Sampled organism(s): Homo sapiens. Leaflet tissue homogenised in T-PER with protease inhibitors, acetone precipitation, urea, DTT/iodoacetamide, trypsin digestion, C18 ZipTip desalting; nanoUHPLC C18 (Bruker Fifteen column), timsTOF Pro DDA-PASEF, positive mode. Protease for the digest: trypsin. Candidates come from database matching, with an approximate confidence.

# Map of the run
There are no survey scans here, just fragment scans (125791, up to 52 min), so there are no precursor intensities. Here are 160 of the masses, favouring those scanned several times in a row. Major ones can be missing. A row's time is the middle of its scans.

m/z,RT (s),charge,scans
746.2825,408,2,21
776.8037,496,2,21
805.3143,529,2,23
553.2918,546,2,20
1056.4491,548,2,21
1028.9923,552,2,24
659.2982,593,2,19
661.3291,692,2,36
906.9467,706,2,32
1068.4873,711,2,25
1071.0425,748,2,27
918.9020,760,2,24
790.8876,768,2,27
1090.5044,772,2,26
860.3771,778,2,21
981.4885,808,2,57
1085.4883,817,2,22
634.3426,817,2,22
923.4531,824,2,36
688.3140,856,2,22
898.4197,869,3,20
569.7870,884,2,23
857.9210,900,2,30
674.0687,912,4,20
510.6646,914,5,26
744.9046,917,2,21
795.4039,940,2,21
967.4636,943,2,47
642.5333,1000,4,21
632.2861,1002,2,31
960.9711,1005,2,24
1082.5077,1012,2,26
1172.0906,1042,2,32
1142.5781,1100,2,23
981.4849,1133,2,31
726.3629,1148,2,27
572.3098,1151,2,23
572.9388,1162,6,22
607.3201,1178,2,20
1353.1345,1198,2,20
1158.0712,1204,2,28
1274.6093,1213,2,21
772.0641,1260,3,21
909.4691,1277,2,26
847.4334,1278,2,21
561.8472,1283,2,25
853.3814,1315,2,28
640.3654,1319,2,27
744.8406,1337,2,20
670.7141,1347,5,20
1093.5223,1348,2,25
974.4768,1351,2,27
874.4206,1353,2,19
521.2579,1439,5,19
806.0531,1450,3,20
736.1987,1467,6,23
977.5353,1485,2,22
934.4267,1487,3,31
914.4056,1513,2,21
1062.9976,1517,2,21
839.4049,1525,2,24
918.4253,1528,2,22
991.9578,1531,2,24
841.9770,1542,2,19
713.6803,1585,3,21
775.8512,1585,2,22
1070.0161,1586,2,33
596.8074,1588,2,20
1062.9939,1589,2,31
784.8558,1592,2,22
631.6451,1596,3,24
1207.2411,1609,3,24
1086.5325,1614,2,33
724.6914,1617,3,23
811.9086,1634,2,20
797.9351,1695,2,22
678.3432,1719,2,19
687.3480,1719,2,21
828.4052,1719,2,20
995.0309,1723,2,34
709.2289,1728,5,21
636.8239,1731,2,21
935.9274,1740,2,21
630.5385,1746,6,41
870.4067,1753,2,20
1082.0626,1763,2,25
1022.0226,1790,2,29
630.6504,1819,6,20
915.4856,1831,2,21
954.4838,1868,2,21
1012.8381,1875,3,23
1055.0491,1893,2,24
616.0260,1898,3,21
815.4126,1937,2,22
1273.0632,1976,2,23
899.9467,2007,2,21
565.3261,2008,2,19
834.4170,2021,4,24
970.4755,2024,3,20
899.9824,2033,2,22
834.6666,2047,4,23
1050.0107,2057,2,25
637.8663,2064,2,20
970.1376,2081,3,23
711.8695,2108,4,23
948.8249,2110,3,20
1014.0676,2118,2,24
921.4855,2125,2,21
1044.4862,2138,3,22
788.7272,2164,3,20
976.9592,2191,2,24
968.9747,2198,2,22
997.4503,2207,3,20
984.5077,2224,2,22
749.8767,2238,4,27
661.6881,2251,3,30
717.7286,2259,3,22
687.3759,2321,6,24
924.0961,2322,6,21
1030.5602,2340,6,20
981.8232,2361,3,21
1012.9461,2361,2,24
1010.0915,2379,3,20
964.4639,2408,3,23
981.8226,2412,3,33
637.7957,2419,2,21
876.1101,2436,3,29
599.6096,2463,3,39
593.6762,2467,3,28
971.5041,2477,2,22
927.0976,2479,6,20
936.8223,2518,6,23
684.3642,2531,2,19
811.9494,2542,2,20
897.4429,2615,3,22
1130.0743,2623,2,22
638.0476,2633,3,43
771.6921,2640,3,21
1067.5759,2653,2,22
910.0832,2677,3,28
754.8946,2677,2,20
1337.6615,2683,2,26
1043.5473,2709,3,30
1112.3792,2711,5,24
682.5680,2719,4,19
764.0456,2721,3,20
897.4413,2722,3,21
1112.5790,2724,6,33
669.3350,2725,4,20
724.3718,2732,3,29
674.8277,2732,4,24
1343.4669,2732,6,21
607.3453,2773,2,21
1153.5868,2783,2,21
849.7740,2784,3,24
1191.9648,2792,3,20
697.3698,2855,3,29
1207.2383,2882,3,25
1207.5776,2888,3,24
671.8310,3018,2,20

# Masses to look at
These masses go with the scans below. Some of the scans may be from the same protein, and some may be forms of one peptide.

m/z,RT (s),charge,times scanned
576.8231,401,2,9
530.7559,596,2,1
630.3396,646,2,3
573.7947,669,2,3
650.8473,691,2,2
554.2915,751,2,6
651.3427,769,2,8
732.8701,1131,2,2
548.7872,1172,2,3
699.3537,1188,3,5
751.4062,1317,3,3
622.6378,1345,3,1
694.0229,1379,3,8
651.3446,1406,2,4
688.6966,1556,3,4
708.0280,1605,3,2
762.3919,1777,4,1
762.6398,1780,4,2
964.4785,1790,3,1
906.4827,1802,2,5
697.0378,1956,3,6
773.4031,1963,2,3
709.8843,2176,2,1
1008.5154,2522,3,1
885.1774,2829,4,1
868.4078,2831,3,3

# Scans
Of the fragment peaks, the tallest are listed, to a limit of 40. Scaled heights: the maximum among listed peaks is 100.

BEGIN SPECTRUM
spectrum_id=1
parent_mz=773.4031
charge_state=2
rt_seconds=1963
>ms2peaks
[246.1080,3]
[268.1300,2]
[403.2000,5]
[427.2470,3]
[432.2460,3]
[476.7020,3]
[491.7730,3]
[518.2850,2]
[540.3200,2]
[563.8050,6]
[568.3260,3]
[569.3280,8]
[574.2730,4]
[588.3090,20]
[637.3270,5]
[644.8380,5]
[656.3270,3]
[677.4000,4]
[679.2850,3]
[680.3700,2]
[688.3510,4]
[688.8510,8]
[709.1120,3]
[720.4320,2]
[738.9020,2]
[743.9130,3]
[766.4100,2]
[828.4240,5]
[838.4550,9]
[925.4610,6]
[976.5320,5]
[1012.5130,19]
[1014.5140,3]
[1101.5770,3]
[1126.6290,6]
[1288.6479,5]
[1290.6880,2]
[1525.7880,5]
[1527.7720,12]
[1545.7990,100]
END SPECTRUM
Peptide matches:
* GLSYLSSHIANVER (0.85)
Source protein: Gelsolin (GSN, P06396)
Labelled peaks: 403.2000 b4-H2O, 588.3090 y5, 644.8380 y11 2+, 688.3510 y12 2+, 838.4550 y7, 1012.5130 y9, 1288.6479 y11, 1545.7990 p

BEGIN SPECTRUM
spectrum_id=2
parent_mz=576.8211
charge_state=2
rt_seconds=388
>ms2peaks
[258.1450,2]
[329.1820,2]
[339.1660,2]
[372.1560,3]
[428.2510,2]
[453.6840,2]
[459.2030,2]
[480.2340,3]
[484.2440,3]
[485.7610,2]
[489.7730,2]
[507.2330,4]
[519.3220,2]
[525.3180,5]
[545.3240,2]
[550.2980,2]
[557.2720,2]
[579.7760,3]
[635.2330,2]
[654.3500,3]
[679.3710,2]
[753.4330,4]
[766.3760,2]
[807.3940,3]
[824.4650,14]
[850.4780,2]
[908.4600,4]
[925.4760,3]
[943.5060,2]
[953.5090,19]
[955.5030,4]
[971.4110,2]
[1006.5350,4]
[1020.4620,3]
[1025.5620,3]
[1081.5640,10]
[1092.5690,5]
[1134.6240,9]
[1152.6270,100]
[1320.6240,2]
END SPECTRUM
Peptide matches:
* AKEAVEHLQK (0.99)
Source protein: Apolipoprotein A-IV (APOA4, P06727)
Labelled peaks: 258.1450 y2-NH3, 329.1820 b3, 428.2510 int KEAV, 525.3180 y4, 654.3500 y5, 753.4330 y6, 824.4650 y7, 953.5090 y8, 1006.5350 b9

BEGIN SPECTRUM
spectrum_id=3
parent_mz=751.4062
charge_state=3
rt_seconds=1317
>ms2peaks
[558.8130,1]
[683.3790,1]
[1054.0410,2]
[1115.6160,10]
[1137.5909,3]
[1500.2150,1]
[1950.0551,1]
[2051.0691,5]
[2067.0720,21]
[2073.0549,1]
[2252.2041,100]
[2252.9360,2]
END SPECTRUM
Peptide matches:
* LAPLAEDVRGN(deam)LRGNTEGLQK (0.35)
Source protein: Apolipoprotein A-IV (APOA4, P06727), if the peptide is right
Labelled peaks: 1115.6160 y10, 1137.5909 b11, 2051.0691 y19-NH3, 2252.2041 p

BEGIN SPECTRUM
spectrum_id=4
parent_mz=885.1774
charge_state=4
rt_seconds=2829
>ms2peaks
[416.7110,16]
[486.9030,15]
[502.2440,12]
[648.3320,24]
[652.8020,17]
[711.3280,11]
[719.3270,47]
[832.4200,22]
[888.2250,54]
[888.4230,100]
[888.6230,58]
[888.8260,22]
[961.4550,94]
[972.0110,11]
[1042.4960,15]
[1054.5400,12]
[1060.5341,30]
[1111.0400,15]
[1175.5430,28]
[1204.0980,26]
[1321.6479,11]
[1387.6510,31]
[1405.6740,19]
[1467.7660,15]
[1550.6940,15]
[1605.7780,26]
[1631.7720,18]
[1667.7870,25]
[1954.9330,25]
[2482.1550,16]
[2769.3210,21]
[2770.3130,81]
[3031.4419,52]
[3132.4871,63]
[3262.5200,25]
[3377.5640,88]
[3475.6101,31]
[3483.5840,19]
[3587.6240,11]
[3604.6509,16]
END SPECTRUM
Peptide matches:
* EVSADQVATVMWDYFSQLSNNAKEAVEHLQK (0.60)
Source protein: Apolipoprotein A-IV (APOA4, P06727), if the peptide is right
Labelled peaks: 972.0110 y17 2+, 1204.0980 y20 2+, 1467.7660 y13

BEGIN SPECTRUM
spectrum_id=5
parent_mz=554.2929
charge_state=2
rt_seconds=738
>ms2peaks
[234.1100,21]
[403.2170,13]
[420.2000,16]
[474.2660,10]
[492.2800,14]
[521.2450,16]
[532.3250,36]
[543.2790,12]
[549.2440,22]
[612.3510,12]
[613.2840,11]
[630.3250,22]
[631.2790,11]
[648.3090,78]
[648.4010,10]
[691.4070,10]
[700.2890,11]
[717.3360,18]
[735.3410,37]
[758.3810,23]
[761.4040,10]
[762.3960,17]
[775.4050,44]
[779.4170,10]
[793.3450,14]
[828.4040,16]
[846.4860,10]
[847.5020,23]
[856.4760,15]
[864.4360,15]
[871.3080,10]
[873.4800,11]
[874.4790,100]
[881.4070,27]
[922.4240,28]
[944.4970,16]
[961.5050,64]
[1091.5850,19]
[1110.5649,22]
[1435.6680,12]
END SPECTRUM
Peptide matches:
* LLPHANEVSQ (0.99)
Source protein: Apolipoprotein A-IV (APOA4, P06727)
Labelled peaks: 234.1100 y2, 420.2000 int PHAN, 532.3250 b5, 549.2440 int PHANE, 648.3090 int PHANEV, 758.3810 b7-NH3, 775.4050 b7, 846.4860 a8, 856.4760 b8-H2O, 874.4790 b8, 881.4070 y8, 944.4970 b9-NH3, 961.5050 b9

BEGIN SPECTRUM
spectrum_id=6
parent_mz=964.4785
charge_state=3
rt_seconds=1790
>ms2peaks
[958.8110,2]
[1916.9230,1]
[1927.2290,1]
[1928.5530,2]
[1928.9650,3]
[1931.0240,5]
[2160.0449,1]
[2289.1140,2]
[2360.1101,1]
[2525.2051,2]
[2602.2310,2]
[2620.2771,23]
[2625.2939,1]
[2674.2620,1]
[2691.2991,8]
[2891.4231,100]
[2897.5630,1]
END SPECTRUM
Peptide matches:
* SLAPYAQDTQEKLN(deam)HQLEGLTFQMK (0.20)
* SLAPYAQ(deam)DTQEKLNHQLEGLTFQMK (0.10)
* SLAPYAQDTQEKLNHQ(deam)LEGLTFQMK (0.10)
* SLAPYAQDTQ(deam)EKLNHQLEGLTFQMK (0.05)
The fragments leave the site open.
Source protein: Apolipoprotein A-IV (APOA4, P06727), if the peptide is right
Labelled peaks for the first candidate: 958.8110 p-NH3 3+, 2289.1140 y19, 2360.1101 y20, 2602.2310 y22-H2O, 2620.2771 y22, 2674.2620 y23-NH3, 2691.2991 y23, 2891.4231 p

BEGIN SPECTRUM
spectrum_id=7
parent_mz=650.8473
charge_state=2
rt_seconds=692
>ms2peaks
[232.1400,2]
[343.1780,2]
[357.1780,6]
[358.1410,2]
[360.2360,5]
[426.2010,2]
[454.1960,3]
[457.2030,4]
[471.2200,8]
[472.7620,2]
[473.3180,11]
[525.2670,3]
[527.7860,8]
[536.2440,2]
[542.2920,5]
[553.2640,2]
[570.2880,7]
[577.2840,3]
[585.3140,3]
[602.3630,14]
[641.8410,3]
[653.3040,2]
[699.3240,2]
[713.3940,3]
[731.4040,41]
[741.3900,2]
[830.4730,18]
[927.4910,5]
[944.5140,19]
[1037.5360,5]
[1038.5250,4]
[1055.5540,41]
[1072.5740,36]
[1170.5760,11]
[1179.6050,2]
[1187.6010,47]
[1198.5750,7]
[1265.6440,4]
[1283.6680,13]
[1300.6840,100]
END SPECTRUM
Peptide matches:
* IDQNVEELKGR (0.99)
Source protein: Apolipoprotein A-IV (APOA4, P06727)
Labelled peaks: 232.1400 y2, 357.1780 b3, 360.2360 y3, 454.1960 b4-NH3, 457.2030 int DQNV, 471.2200 b4, 472.7620 y8 2+, 473.3180 y4, 527.7860 y9-H2O 2+, 542.2920 a5, 553.2640 b5-NH3, 570.2880 b5, 602.3630 y5, 641.8410 p-H2O 2+, 699.3240 b6, 713.3940 y6-H2O, 731.4040 y6, 830.4730 y7, 927.4910 y8-NH3, 944.5140 y8, 1055.5540 y9-NH3, 1072.5740 y9, 1170.5760 y10-NH3, 1187.6010 y10, 1300.6840 p

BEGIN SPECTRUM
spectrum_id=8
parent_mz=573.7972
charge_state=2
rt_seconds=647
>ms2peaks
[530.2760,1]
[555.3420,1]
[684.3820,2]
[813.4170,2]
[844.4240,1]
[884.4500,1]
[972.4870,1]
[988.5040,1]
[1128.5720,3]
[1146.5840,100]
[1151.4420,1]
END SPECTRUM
Peptide matches:
* SASAEELRQR (0.90)
Source protein: Apolipoprotein A-IV (APOA4, P06727)
Labelled peaks: 530.2760 y9 2+, 555.3420 y4-NH3, 684.3820 y5-NH3, 813.4170 y6-NH3, 844.4240 b8, 884.4500 y7-NH3, 972.4870 b9, 988.5040 y8, 1146.5840 p

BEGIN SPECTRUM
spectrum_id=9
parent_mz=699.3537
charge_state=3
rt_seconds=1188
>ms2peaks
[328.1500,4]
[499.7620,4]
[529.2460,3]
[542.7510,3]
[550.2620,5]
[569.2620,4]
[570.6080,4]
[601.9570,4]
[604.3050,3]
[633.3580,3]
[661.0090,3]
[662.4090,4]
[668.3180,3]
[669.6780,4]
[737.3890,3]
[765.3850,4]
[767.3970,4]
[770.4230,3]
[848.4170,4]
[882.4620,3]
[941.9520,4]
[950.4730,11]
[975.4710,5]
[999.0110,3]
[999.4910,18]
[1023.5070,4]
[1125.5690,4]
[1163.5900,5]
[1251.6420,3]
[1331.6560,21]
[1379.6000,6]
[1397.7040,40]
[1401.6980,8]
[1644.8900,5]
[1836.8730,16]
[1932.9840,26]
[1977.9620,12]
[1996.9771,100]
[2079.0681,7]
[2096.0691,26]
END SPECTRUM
Peptide matches:
* VPEARPN(deam)SM(ox)VVEHPEFLK (0.75)
Source protein: Gelsolin (GSN, P06396), if the peptide is right
Labelled peaks: 499.7620 y8 2+, 633.3580 y5, 737.3890 a7, 765.3850 b7, 770.4230 y6, 941.9520 y16-NH3 2+, 950.4730 y16 2+, 975.4710 b17 2+, 999.0110 y17 2+, 1331.6560 y11, 1836.8730 b16, 1932.9840 y17-CH4SO, 1996.9771 y17

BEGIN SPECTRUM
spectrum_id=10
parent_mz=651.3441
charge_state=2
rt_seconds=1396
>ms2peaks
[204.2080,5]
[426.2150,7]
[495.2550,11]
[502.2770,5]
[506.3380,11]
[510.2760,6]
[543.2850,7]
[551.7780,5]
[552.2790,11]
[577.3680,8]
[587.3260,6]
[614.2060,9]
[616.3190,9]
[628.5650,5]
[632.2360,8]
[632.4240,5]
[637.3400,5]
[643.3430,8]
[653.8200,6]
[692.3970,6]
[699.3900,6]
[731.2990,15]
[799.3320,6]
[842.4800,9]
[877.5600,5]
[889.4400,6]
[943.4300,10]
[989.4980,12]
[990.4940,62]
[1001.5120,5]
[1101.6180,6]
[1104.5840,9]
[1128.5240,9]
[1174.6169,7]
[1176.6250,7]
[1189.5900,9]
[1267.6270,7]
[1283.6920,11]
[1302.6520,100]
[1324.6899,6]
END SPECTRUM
Peptide matches:
* AGALNS(-h2o)NDAFVLK (0.80)
Source protein: Gelsolin (GSN, P06396), if the peptide is right
Labelled peaks: 495.2550 y9 2+, 506.3380 y4, 543.2850 y10-NH3 2+, 577.3680 y5, 587.3260 y11 2+, 692.3970 y6, 943.4300 b10, 989.4980 y9

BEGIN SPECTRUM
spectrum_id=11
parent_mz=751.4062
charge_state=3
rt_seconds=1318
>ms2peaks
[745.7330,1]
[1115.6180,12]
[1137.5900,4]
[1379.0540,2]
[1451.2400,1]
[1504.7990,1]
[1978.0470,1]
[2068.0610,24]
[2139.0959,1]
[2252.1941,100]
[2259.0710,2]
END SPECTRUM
Peptide matches:
* LAPLAEDVRGN(deam)LRGNTEGLQK (0.55)
Source protein: Apolipoprotein A-IV (APOA4, P06727), if the peptide is right
Labelled peaks: 745.7330 p-NH3 3+, 1115.6180 y10, 1137.5900 b11, 1978.0470 b19, 2068.0610 y19, 2139.0959 y20, 2252.1941 p

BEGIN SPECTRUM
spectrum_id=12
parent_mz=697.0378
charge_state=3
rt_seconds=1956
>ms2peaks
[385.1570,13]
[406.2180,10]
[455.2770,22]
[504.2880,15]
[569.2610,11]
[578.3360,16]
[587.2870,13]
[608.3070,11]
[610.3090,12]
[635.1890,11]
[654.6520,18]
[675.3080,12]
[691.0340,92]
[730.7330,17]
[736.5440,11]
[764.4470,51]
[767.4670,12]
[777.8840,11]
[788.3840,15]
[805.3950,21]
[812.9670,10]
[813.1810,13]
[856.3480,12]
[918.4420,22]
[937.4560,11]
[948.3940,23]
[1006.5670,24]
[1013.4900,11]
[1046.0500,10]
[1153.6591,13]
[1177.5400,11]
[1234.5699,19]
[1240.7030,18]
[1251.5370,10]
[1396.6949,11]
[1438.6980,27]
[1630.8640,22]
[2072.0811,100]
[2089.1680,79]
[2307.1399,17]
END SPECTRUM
Peptide matches:
* EPAH(cam)LMSLFGGKPMIIYK (0.20)
* E(cam)PAHLMSLFGGKPMIIYK (0.10)
* (cam)-EPAHLMSLFGGKPMIIYK (0.05)
The fragments leave the site open.
Source protein: Gelsolin (GSN, P06396), if the peptide is right
Labelled peaks for the first candidate: 587.2870 b5-H2O, 691.0340 p-H2O 3+, 764.4470 y6, 918.4420 b8-H2O, 1006.5670 y9, 1153.6591 y10

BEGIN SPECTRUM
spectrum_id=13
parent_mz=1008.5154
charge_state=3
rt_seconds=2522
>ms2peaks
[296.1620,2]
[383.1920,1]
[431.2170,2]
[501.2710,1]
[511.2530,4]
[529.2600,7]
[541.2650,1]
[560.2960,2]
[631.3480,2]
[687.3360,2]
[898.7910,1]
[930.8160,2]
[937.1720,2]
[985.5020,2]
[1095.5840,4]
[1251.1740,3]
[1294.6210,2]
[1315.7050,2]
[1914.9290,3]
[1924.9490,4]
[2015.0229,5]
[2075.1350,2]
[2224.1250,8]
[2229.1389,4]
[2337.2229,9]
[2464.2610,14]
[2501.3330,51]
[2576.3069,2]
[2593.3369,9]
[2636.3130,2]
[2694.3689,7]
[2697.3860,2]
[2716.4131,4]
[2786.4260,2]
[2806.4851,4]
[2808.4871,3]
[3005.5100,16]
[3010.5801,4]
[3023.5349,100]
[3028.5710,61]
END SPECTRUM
Peptide matches:
* SELTQQLNALFQDKLGEVNTYAGDLQK (0.90)
Source protein: Apolipoprotein A-IV (APOA4, P06727)
Labelled peaks: 431.2170 b4, 541.2650 b5-H2O, 560.2960 y5, 631.3480 y6, 687.3360 b6, 985.5020 b9, 1294.6210 y12, 2015.0229 b18, 2224.1250 y20, 2337.2229 y21, 2464.2610 b22, 2576.3069 y23-NH3, 2593.3369 y23, 2636.3130 b24, 2694.3689 y24, 3023.5349 p

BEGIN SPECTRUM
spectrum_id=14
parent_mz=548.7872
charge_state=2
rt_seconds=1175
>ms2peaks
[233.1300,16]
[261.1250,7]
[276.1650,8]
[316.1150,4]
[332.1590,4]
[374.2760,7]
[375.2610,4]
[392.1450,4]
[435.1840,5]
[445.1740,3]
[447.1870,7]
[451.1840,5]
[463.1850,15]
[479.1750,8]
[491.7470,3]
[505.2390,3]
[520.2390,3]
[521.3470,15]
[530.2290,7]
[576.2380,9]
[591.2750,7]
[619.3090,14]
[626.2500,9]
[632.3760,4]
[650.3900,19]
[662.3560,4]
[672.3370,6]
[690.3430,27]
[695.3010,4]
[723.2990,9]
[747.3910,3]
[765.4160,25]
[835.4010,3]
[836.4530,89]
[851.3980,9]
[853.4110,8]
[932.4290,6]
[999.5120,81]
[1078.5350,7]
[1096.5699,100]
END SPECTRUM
Peptide matches:
* PYADEFKVK (0.99)
Source protein: Apolipoprotein A-IV (APOA4, P06727)
Labelled peaks: 233.1300 a2, 261.1250 b2, 316.1150 int ADE, 332.1590 b3, 374.2760 y3, 392.1450 int DEF, 447.1870 b4, 463.1850 int ADEF, 479.1750 int YADE, 491.7470 y8-NH3 2+, 520.2390 int DEFK, 521.3470 y4, 576.2380 b5, 632.3760 y5-H2O, 650.3900 y5, 695.3010 a6, 723.2990 b6, 747.3910 y6-H2O, 765.4160 y6, 836.4530 y7, 851.3980 b7, 999.5120 y8, 1096.5699 p

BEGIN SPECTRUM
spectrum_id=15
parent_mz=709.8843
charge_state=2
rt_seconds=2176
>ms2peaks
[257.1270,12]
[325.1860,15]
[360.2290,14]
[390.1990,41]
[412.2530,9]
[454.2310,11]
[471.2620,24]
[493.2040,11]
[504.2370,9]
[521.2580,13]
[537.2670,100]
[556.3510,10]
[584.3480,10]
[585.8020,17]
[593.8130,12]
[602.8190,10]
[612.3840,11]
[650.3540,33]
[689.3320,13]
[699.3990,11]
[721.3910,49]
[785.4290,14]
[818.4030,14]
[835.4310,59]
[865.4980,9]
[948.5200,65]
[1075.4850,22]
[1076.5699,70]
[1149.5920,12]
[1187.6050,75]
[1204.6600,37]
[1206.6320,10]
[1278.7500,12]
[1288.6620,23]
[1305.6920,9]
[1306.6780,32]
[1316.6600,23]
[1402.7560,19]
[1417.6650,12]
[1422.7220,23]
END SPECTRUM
Peptide matches:
* LTQQLNALFQDK (0.99)
Source protein: Apolipoprotein A-IV (APOA4, P06727)
Labelled peaks: 257.1270 int QQ, 325.1860 b3-H2O, 390.1990 y3, 454.2310 b4-NH3, 471.2620 b4, 537.2670 y4, 556.3510 a5, 584.3480 b5, 593.8130 y10-H2O 2+, 602.8190 y10 2+, 650.3540 y5, 721.3910 y6, 818.4030 y7-NH3, 835.4310 y7, 948.5200 y8, 1076.5699 y9, 1187.6050 y10-NH3, 1288.6620 y11-NH3, 1305.6920 y11

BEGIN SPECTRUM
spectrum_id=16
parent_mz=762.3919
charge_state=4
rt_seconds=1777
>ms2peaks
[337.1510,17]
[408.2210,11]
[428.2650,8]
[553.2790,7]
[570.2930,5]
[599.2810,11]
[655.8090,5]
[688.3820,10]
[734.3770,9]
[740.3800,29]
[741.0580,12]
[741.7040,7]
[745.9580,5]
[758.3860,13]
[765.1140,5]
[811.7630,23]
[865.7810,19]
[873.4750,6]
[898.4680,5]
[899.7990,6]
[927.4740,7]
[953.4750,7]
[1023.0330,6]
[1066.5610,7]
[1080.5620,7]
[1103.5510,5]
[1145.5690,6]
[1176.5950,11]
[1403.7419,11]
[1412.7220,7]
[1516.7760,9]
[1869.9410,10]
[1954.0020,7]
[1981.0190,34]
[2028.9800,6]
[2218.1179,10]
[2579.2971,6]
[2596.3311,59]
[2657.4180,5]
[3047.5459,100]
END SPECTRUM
Peptide matches:
* RSLAPYAQDTQEKLNHQLEGLTFQMK (0.90)
Source protein: Apolipoprotein A-IV (APOA4, P06727)
Labelled peaks: 428.2650 b4, 553.2790 y4, 688.3820 b6, 741.7040 b19 3+, 953.4750 y8, 1023.0330 y17 2+, 1066.5610 y9, 1080.5620 y18 2+, 1103.5510 b10, 1176.5950 y10-H2O, 1981.0190 b17

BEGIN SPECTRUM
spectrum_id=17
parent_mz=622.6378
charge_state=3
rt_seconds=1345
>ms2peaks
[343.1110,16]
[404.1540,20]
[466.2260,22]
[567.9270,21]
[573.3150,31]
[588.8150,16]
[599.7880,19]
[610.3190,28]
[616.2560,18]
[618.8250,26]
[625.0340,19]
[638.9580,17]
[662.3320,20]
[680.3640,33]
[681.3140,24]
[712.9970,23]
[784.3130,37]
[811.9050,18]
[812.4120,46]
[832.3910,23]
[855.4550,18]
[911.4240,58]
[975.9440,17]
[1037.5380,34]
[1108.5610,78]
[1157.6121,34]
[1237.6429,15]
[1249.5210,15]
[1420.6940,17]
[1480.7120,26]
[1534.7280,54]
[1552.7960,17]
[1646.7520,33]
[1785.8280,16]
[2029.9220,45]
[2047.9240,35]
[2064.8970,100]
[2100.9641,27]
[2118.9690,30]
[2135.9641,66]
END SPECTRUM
Peptide matches:
* ENADSLQASLRPHADEL (0.90)
Source protein: Apolipoprotein A-IV (APOA4, P06727)
Labelled peaks: 610.3190 y11-NH3 2+, 618.8250 y11 2+, 681.3140 y6, 811.9050 y15 2+, 1037.5380 y9, 1108.5610 y10, 1534.7280 y14-NH3

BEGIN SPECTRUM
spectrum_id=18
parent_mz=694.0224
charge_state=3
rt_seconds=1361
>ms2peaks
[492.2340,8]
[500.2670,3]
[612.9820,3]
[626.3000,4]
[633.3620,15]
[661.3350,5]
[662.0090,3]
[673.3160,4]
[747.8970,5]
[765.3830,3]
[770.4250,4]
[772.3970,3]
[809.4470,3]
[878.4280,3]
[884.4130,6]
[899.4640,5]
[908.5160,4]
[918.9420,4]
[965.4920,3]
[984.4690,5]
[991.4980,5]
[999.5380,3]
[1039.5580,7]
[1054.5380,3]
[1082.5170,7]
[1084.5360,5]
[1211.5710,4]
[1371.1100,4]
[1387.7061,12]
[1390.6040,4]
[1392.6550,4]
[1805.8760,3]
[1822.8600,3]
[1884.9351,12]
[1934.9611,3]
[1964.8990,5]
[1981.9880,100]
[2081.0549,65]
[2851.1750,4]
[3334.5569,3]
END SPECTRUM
Peptide matches:
* VPEARPN(deam)SMVVEHPEFLK (0.80)
Source protein: Gelsolin (GSN, P06396), if the peptide is right
Labelled peaks: 492.2340 b9 2+, 633.3620 y5, 765.3830 b7, 770.4250 y6, 899.4640 y7, 1054.5380 a10, 1082.5170 b10

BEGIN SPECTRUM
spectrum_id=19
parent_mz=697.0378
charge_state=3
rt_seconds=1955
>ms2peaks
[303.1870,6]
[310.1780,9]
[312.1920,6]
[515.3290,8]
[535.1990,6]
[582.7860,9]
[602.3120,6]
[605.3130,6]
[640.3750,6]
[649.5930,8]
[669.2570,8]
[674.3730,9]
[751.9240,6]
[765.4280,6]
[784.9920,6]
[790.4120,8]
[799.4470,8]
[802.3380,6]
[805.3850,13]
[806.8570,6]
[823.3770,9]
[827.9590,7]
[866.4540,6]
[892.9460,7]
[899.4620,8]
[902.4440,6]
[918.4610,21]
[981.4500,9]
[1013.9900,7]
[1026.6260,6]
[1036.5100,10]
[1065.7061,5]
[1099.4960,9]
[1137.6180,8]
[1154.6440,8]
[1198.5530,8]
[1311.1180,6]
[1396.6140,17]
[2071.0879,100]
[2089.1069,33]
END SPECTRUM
Peptide matches:
* (cam)-EPAHLMSLFGGKPMIIYK (0.20)
* EPAH(cam)LMSLFGGKPMIIYK (0.15)
* E(cam)PAHLMSLFGGKPMIIYK (0.05)
The fragments leave the site open.
Source protein: Gelsolin (GSN, P06396), if the peptide is right
Labelled peaks for the first candidate: 310.1780 y2, 605.3130 b5, 799.4470 y14 2+, 823.3770 b7, 918.4610 b8-H2O, 2089.1069 p

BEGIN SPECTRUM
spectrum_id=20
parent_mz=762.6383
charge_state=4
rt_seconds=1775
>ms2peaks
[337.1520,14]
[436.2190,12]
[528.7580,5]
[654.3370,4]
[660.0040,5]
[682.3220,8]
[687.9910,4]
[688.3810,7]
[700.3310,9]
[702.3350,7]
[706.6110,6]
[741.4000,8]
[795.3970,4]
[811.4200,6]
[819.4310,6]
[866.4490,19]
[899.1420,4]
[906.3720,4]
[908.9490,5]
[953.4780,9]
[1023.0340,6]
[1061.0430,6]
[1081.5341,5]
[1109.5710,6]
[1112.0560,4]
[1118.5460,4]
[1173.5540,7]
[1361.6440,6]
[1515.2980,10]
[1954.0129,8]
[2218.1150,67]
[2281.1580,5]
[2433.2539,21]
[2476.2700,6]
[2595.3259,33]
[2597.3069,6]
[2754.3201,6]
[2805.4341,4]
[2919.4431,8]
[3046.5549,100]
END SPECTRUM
Peptide matches:
* RSLAPYAQ(deam)DTQEKLNHQLEGLTFQMK (0.20)
* RSLAPYAQDTQEKLNHQLEGLTFQMK with an M+1 precursor (0.20)
Source protein: Apolipoprotein A-IV (APOA4, P06727), if the peptide is right
Labelled peaks for the first candidate: 436.2190 b8-NH3 2+, 654.3370 y5, 688.3810 b6, 741.4000 b7-H2O, 953.4780 y8, 1023.0340 y17 2+, 1361.6440 b12, 2281.1580 b20

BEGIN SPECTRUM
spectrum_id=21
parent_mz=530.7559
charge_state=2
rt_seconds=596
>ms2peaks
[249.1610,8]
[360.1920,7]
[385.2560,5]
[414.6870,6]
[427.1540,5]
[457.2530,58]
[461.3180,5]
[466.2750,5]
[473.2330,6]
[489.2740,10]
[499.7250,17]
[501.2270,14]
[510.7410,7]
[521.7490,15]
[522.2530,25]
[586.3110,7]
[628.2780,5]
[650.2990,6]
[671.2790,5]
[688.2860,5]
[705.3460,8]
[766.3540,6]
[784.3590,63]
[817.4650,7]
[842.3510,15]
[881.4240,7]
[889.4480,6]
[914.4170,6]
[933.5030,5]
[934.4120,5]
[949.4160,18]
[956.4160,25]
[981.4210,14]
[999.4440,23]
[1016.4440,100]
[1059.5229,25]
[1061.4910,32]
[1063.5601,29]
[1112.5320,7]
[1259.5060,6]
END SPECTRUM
Peptide matches:
* YIET(-h2o)DPANR (0.15)
* YIE(-h2o)TDPANR (0.10)
* YIETD(-h2o)PANR (0.10)
The fragments leave the site open.
Source protein: Gelsolin (GSN, P06396), if the peptide is right
Labelled peaks for the first candidate: 249.1610 a2, 360.1920 y3, 457.2530 y4, 521.7490 p-H2O 2+, 522.2530 p-NH3 2+, 766.3540 y7-H2O, 784.3590 y7

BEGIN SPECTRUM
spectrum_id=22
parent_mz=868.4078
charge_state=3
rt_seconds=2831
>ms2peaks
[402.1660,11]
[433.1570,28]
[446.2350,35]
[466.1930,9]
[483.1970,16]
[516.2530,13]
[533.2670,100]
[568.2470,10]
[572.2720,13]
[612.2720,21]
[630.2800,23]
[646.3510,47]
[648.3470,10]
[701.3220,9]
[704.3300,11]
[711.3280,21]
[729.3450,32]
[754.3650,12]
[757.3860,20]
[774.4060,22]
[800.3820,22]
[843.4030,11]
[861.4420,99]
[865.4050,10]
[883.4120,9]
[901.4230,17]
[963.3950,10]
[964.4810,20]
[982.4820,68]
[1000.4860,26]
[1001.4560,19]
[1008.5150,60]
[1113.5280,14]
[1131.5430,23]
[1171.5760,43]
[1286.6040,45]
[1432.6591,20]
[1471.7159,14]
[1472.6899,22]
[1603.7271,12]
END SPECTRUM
Peptide matches:
* EVSADQVATVMWDYFSQLSNNAK (0.99)
Source protein: Apolipoprotein A-IV (APOA4, P06727)
Labelled peaks: 402.1660 int SADQ, 433.1570 int MWD, 446.2350 y4, 533.2670 y5, 612.2720 b6-H2O, 630.2800 b6, 646.3510 y6, 711.3280 b7-H2O, 729.3450 b7, 757.3860 y7-NH3, 774.4060 y7, 800.3820 b8, 861.4420 y8, 883.4120 b9-H2O, 901.4230 b9, 982.4820 b10-H2O, 1000.4860 b10, 1008.5150 y9, 1113.5280 b11-H2O, 1131.5430 b11, 1171.5760 y10, 1286.6040 y11, 1432.6591 b13, 1472.6899 y12, 1603.7271 y13

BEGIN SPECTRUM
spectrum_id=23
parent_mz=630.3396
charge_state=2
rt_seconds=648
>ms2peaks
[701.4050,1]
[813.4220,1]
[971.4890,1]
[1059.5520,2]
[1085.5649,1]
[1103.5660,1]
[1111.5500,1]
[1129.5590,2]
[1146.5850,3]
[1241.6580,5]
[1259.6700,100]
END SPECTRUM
Peptide matches:
* ISASAEELRQR (0.90)
Source protein: Apolipoprotein A-IV (APOA4, P06727)
Labelled peaks: 701.4050 y5, 813.4220 y6-NH3, 971.4890 y8-NH3, 1059.5520 y9, 1085.5649 b10, 1129.5590 y10-NH3, 1146.5850 y10, 1259.6700 p

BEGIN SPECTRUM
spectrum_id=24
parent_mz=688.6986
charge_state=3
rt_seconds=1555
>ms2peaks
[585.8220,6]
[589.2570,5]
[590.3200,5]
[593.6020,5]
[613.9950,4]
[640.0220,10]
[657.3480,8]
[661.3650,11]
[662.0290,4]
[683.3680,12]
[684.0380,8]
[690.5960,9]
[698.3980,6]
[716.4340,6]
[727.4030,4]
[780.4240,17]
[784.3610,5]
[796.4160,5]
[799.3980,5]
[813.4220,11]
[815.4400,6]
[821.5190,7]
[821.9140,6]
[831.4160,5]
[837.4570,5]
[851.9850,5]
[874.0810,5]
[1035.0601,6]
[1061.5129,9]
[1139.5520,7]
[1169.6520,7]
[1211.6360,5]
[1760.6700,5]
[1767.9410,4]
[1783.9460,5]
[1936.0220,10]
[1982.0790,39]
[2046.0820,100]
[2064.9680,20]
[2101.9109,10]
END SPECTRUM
Peptide matches:
* EPAHLM(ox)SLFGGKPM(ox)IIYK (0.25)
Source protein: Gelsolin (GSN, P06396), if the peptide is right
Labelled peaks: 683.3680 y5, 716.4340 y6-CH4SO, 780.4240 y6, 815.4400 y14 2+, 1169.6520 y10

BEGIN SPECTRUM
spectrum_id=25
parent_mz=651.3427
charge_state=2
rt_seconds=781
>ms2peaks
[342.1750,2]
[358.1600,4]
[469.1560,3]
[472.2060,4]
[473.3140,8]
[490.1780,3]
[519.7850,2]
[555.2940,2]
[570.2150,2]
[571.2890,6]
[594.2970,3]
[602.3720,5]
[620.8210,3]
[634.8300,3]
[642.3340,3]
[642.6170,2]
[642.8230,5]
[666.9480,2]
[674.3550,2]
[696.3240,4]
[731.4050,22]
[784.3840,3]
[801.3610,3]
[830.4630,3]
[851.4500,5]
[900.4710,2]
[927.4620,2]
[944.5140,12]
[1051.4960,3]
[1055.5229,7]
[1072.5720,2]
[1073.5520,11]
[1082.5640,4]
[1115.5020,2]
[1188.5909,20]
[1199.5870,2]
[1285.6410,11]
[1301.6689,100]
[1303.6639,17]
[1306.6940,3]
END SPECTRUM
Against scan 7, this peptide measures about 0.99 Da heavier. The peaks in common include that scan's y4, y5, y6, y7 and y8. Shifted by that mass: that scan's b3 to 358.1600, b4 to 472.2060, y9 to 1073.5520, y10 to 1188.5909.
Peptide matches:
* IDQ(deam)NVEELKGR (0.85)
Source protein: Apolipoprotein A-IV (APOA4, P06727)
Labelled peaks: 358.1600 b3, 472.2060 b4, 473.3140 y4, 602.3720 y5, 642.3340 p-H2O 2+, 642.8230 p-NH3 2+, 731.4050 y6, 830.4630 y7, 944.5140 y8, 1073.5520 y9, 1188.5909 y10, 1301.6689 p

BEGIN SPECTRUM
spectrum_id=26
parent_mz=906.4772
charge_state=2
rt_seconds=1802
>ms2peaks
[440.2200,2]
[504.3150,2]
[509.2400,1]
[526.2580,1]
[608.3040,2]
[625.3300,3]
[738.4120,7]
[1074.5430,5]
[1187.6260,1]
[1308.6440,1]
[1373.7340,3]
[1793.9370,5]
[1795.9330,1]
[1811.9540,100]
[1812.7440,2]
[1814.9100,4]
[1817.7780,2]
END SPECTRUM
Peptide matches:
* QT(-h2o)QVSVLPEGGETPLFK (0.30)
* QTQVS(-h2o)VLPEGGETPLFK (0.05)
The fragments leave the site open.
Source protein: Gelsolin (GSN, P06396), if the peptide is right
Labelled peaks for the first candidate: 504.3150 y4, 509.2400 b5-NH3, 526.2580 b5, 608.3040 b6-NH3, 625.3300 b6, 738.4120 b7, 1074.5430 y10, 1187.6260 y11, 1308.6440 b13, 1373.7340 y13, 1811.9540 p

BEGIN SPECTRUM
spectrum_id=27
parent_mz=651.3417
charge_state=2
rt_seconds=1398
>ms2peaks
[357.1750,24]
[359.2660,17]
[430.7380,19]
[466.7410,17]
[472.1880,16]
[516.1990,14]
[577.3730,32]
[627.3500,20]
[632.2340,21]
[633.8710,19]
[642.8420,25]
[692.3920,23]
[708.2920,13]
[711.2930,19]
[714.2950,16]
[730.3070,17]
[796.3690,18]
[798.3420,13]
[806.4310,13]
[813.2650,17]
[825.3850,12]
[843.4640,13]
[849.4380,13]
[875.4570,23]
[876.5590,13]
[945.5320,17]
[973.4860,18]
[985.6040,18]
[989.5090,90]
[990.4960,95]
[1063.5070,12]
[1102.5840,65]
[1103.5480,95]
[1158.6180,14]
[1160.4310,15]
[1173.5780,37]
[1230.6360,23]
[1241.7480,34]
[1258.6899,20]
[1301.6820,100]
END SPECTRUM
Peptide matches:
* AGALNS(-h2o)NDAFVLK (0.90)
Source protein: Gelsolin (GSN, P06396)
Labelled peaks: 359.2660 y3, 577.3730 y5, 642.8420 p-NH3 2+, 692.3920 y6, 708.2920 b8-NH3, 796.3690 b9, 806.4310 y7, 875.4570 y8, 989.5090 y9, 1102.5840 y10, 1230.6360 y12, 1301.6820 p

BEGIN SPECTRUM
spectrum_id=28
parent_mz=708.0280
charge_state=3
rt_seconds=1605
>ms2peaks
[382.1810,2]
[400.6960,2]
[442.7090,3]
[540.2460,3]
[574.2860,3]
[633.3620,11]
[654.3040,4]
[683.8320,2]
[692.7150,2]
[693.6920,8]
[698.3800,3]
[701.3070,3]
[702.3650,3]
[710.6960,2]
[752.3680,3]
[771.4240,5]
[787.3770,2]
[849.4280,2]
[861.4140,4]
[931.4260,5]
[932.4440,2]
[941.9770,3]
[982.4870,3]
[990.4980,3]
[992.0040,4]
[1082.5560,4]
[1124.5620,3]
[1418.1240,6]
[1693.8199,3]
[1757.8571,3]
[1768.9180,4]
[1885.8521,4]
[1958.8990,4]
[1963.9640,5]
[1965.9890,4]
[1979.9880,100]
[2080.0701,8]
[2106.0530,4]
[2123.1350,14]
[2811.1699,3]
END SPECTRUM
Peptide matches: unknown

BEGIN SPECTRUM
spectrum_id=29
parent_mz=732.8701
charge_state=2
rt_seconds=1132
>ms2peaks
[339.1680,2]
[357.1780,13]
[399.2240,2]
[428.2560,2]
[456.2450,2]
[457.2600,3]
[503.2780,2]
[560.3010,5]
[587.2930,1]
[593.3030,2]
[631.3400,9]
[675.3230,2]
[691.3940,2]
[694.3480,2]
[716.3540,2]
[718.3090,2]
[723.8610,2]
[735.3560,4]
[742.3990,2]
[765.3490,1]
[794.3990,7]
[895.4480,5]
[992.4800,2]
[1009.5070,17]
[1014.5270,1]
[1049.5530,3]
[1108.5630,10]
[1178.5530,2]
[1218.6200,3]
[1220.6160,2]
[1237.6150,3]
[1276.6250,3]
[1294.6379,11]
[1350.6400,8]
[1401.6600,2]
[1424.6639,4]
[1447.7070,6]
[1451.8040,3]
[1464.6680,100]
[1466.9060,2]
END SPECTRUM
Against scan 13, this peptide measures about 1558.80 Da lighter. The peaks in common include that scan's y5, y6 and y12.
Peptide matches:
* (cam)-LGEVNTYAGDLQK (0.85)
Source protein: Apolipoprotein A-IV (APOA4, P06727)
Labelled peaks: 339.1680 b3-H2O, 357.1780 b3, 456.2450 b4, 503.2780 y4, 560.3010 y5, 631.3400 y6, 723.8610 p-H2O 2+, 794.3990 y7, 895.4480 y8, 992.4800 y9-NH3, 1009.5070 y9, 1108.5630 y10, 1237.6150 y11, 1276.6250 y12-H2O, 1294.6379 y12

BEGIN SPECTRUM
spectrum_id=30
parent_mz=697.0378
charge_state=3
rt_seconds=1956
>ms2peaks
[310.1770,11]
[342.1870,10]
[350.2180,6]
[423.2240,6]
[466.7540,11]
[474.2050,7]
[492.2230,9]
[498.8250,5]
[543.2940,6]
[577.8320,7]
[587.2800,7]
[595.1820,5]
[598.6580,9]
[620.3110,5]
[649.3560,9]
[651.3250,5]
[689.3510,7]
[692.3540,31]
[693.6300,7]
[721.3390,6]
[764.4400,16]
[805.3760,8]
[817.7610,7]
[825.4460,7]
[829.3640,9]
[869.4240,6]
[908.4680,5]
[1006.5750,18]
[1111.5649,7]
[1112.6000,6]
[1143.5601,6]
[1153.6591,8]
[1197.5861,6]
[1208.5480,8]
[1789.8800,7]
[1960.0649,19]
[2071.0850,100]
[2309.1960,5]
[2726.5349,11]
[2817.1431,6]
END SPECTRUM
Peptide matches:
* (cam)-EPAHLMSLFGGKPMIIYK (0.20)
* EPAH(cam)LMSLFGGKPMIIYK (0.15)
The fragments leave the site open.
Source protein: Gelsolin (GSN, P06396), if the peptide is right
Labelled peaks for the first candidate: 310.1770 y2, 474.2050 b4-H2O, 492.2230 b4, 764.4400 y6, 805.3760 b7-H2O, 1006.5750 y9, 1153.6591 y10, 1197.5861 b11

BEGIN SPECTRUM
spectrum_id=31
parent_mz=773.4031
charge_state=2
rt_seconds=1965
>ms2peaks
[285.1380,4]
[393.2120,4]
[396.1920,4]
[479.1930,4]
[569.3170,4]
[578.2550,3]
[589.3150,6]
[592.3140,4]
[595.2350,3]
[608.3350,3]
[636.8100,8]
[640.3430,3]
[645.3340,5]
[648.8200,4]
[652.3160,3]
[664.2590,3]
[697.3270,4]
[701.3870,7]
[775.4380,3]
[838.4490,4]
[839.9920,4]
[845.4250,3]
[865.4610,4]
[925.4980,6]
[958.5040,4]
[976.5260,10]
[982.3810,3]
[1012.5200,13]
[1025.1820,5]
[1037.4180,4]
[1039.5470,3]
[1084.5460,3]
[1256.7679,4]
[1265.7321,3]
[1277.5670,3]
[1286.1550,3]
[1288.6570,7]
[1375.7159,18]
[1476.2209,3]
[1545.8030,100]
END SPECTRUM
The same precursor as scan 1 and at about the same time. Shared peaks include scan 1's y7, y9 and y11.
Peptide matches:
* GLSYLSSHIANVER (0.99)
Source protein: Gelsolin (GSN, P06396)
Labelled peaks: 701.3870 y6, 838.4490 y7, 845.4250 b8, 925.4980 y8, 958.5040 b9, 1012.5200 y9, 1288.6570 y11, 1375.7159 y12, 1545.8030 p

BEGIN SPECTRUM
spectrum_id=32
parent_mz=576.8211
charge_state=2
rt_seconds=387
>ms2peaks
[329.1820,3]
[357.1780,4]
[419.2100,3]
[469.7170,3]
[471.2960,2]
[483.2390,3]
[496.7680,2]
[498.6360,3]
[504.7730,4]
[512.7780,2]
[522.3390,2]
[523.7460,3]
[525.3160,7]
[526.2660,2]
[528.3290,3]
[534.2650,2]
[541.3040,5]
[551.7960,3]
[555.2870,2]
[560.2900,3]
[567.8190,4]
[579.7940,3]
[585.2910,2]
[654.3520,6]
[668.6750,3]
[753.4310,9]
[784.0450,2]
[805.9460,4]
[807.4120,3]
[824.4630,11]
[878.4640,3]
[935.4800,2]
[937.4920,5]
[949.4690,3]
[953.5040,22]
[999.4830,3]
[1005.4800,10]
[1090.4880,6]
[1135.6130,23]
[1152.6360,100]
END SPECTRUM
Same precursor as scan 2 and at about the same time. Shared peaks include scan 2's b3, y4, y5, y6, y7 and y8.
Peptide matches:
* AKEAVEHLQK (0.99)
Source protein: Apolipoprotein A-IV (APOA4, P06727)
Labelled peaks: 329.1820 b3, 525.3160 y4, 541.3040 y9 2+, 567.8190 p-H2O 2+, 654.3520 y5, 753.4310 y6, 824.4630 y7, 878.4640 b8, 953.5040 y8, 1152.6360 p

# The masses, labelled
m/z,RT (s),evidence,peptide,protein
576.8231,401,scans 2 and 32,AKEAVEHLQK,APOA4
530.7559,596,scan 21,YIET(-h2o)DPANR (only a guess),"GSN, if the peptide is right"
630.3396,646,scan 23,ISASAEELRQR,APOA4
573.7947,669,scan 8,SASAEELRQR,APOA4
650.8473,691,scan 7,IDQNVEELKGR,APOA4
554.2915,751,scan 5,LLPHANEVSQ,APOA4
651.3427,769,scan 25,IDQ(deam)NVEELKGR,APOA4
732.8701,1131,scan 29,(cam)-LGEVNTYAGDLQK,APOA4
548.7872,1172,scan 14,PYADEFKVK,APOA4
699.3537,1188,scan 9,VPEARPN(deam)SM(ox)VVEHPEFLK (uncertain),"GSN, if the peptide is right"
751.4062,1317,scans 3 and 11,LAPLAEDVRGN(deam)LRGNTEGLQK (uncertain),"APOA4, if the peptide is right"
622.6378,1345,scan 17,ENADSLQASLRPHADEL,APOA4
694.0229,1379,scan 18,VPEARPN(deam)SMVVEHPEFLK (uncertain),"GSN, if the peptide is right"
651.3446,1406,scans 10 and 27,AGALNS(-h2o)NDAFVLK,GSN
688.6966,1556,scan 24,EPAHLM(ox)SLFGGKPM(ox)IIYK (only a guess),"GSN, if the peptide is right"
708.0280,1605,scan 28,unknown,-
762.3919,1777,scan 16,RSLAPYAQDTQEKLNHQLEGLTFQMK,APOA4
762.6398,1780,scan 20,RSLAPYAQ(deam)DTQEKLNHQLEGLTFQMK (only a guess),"APOA4, if the peptide is right"
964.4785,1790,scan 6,SLAPYAQDTQEKLN(deam)HQLEGLTFQMK (only a guess),"APOA4, if the peptide is right"
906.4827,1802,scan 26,QT(-h2o)QVSVLPEGGETPLFK (only a guess),"GSN, if the peptide is right"
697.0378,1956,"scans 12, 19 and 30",(cam)-EPAHLMSLFGGKPMIIYK (only a guess),"GSN, if the peptide is right"
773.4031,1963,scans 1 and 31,GLSYLSSHIANVER,GSN
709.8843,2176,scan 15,LTQQLNALFQDK,APOA4
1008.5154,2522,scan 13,SELTQQLNALFQDKLGEVNTYAGDLQK,APOA4
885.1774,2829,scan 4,EVSADQVATVMWDYFSQLSNNAKEAVEHLQK (uncertain),"APOA4, if the peptide is right"
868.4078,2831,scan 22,EVSADQVATVMWDYFSQLSNNAK,APOA4

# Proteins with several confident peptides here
- Scans 1, 27 and 31: 2 peptides of Gelsolin (GSN, P06396). These scans cover residues 406-419 and 585-597 of its 782 residues. Scans 9, 10, 12, 18, 19, 21, 24, 26 and 30 may belong here too.
- Scans 2, 5, 7, 8, 13, 14, 15, 16, 17, 22, 23, 25, 29 and 32: 12 peptides of Apolipoprotein A-IV (APOA4, P06727). These scans cover residues 21-78, 113-122, 170-186, 190-200, 203-211, 221-246 and 256-266 of its 396 residues. Scans 3, 4, 6, 11 and 20 may belong here too.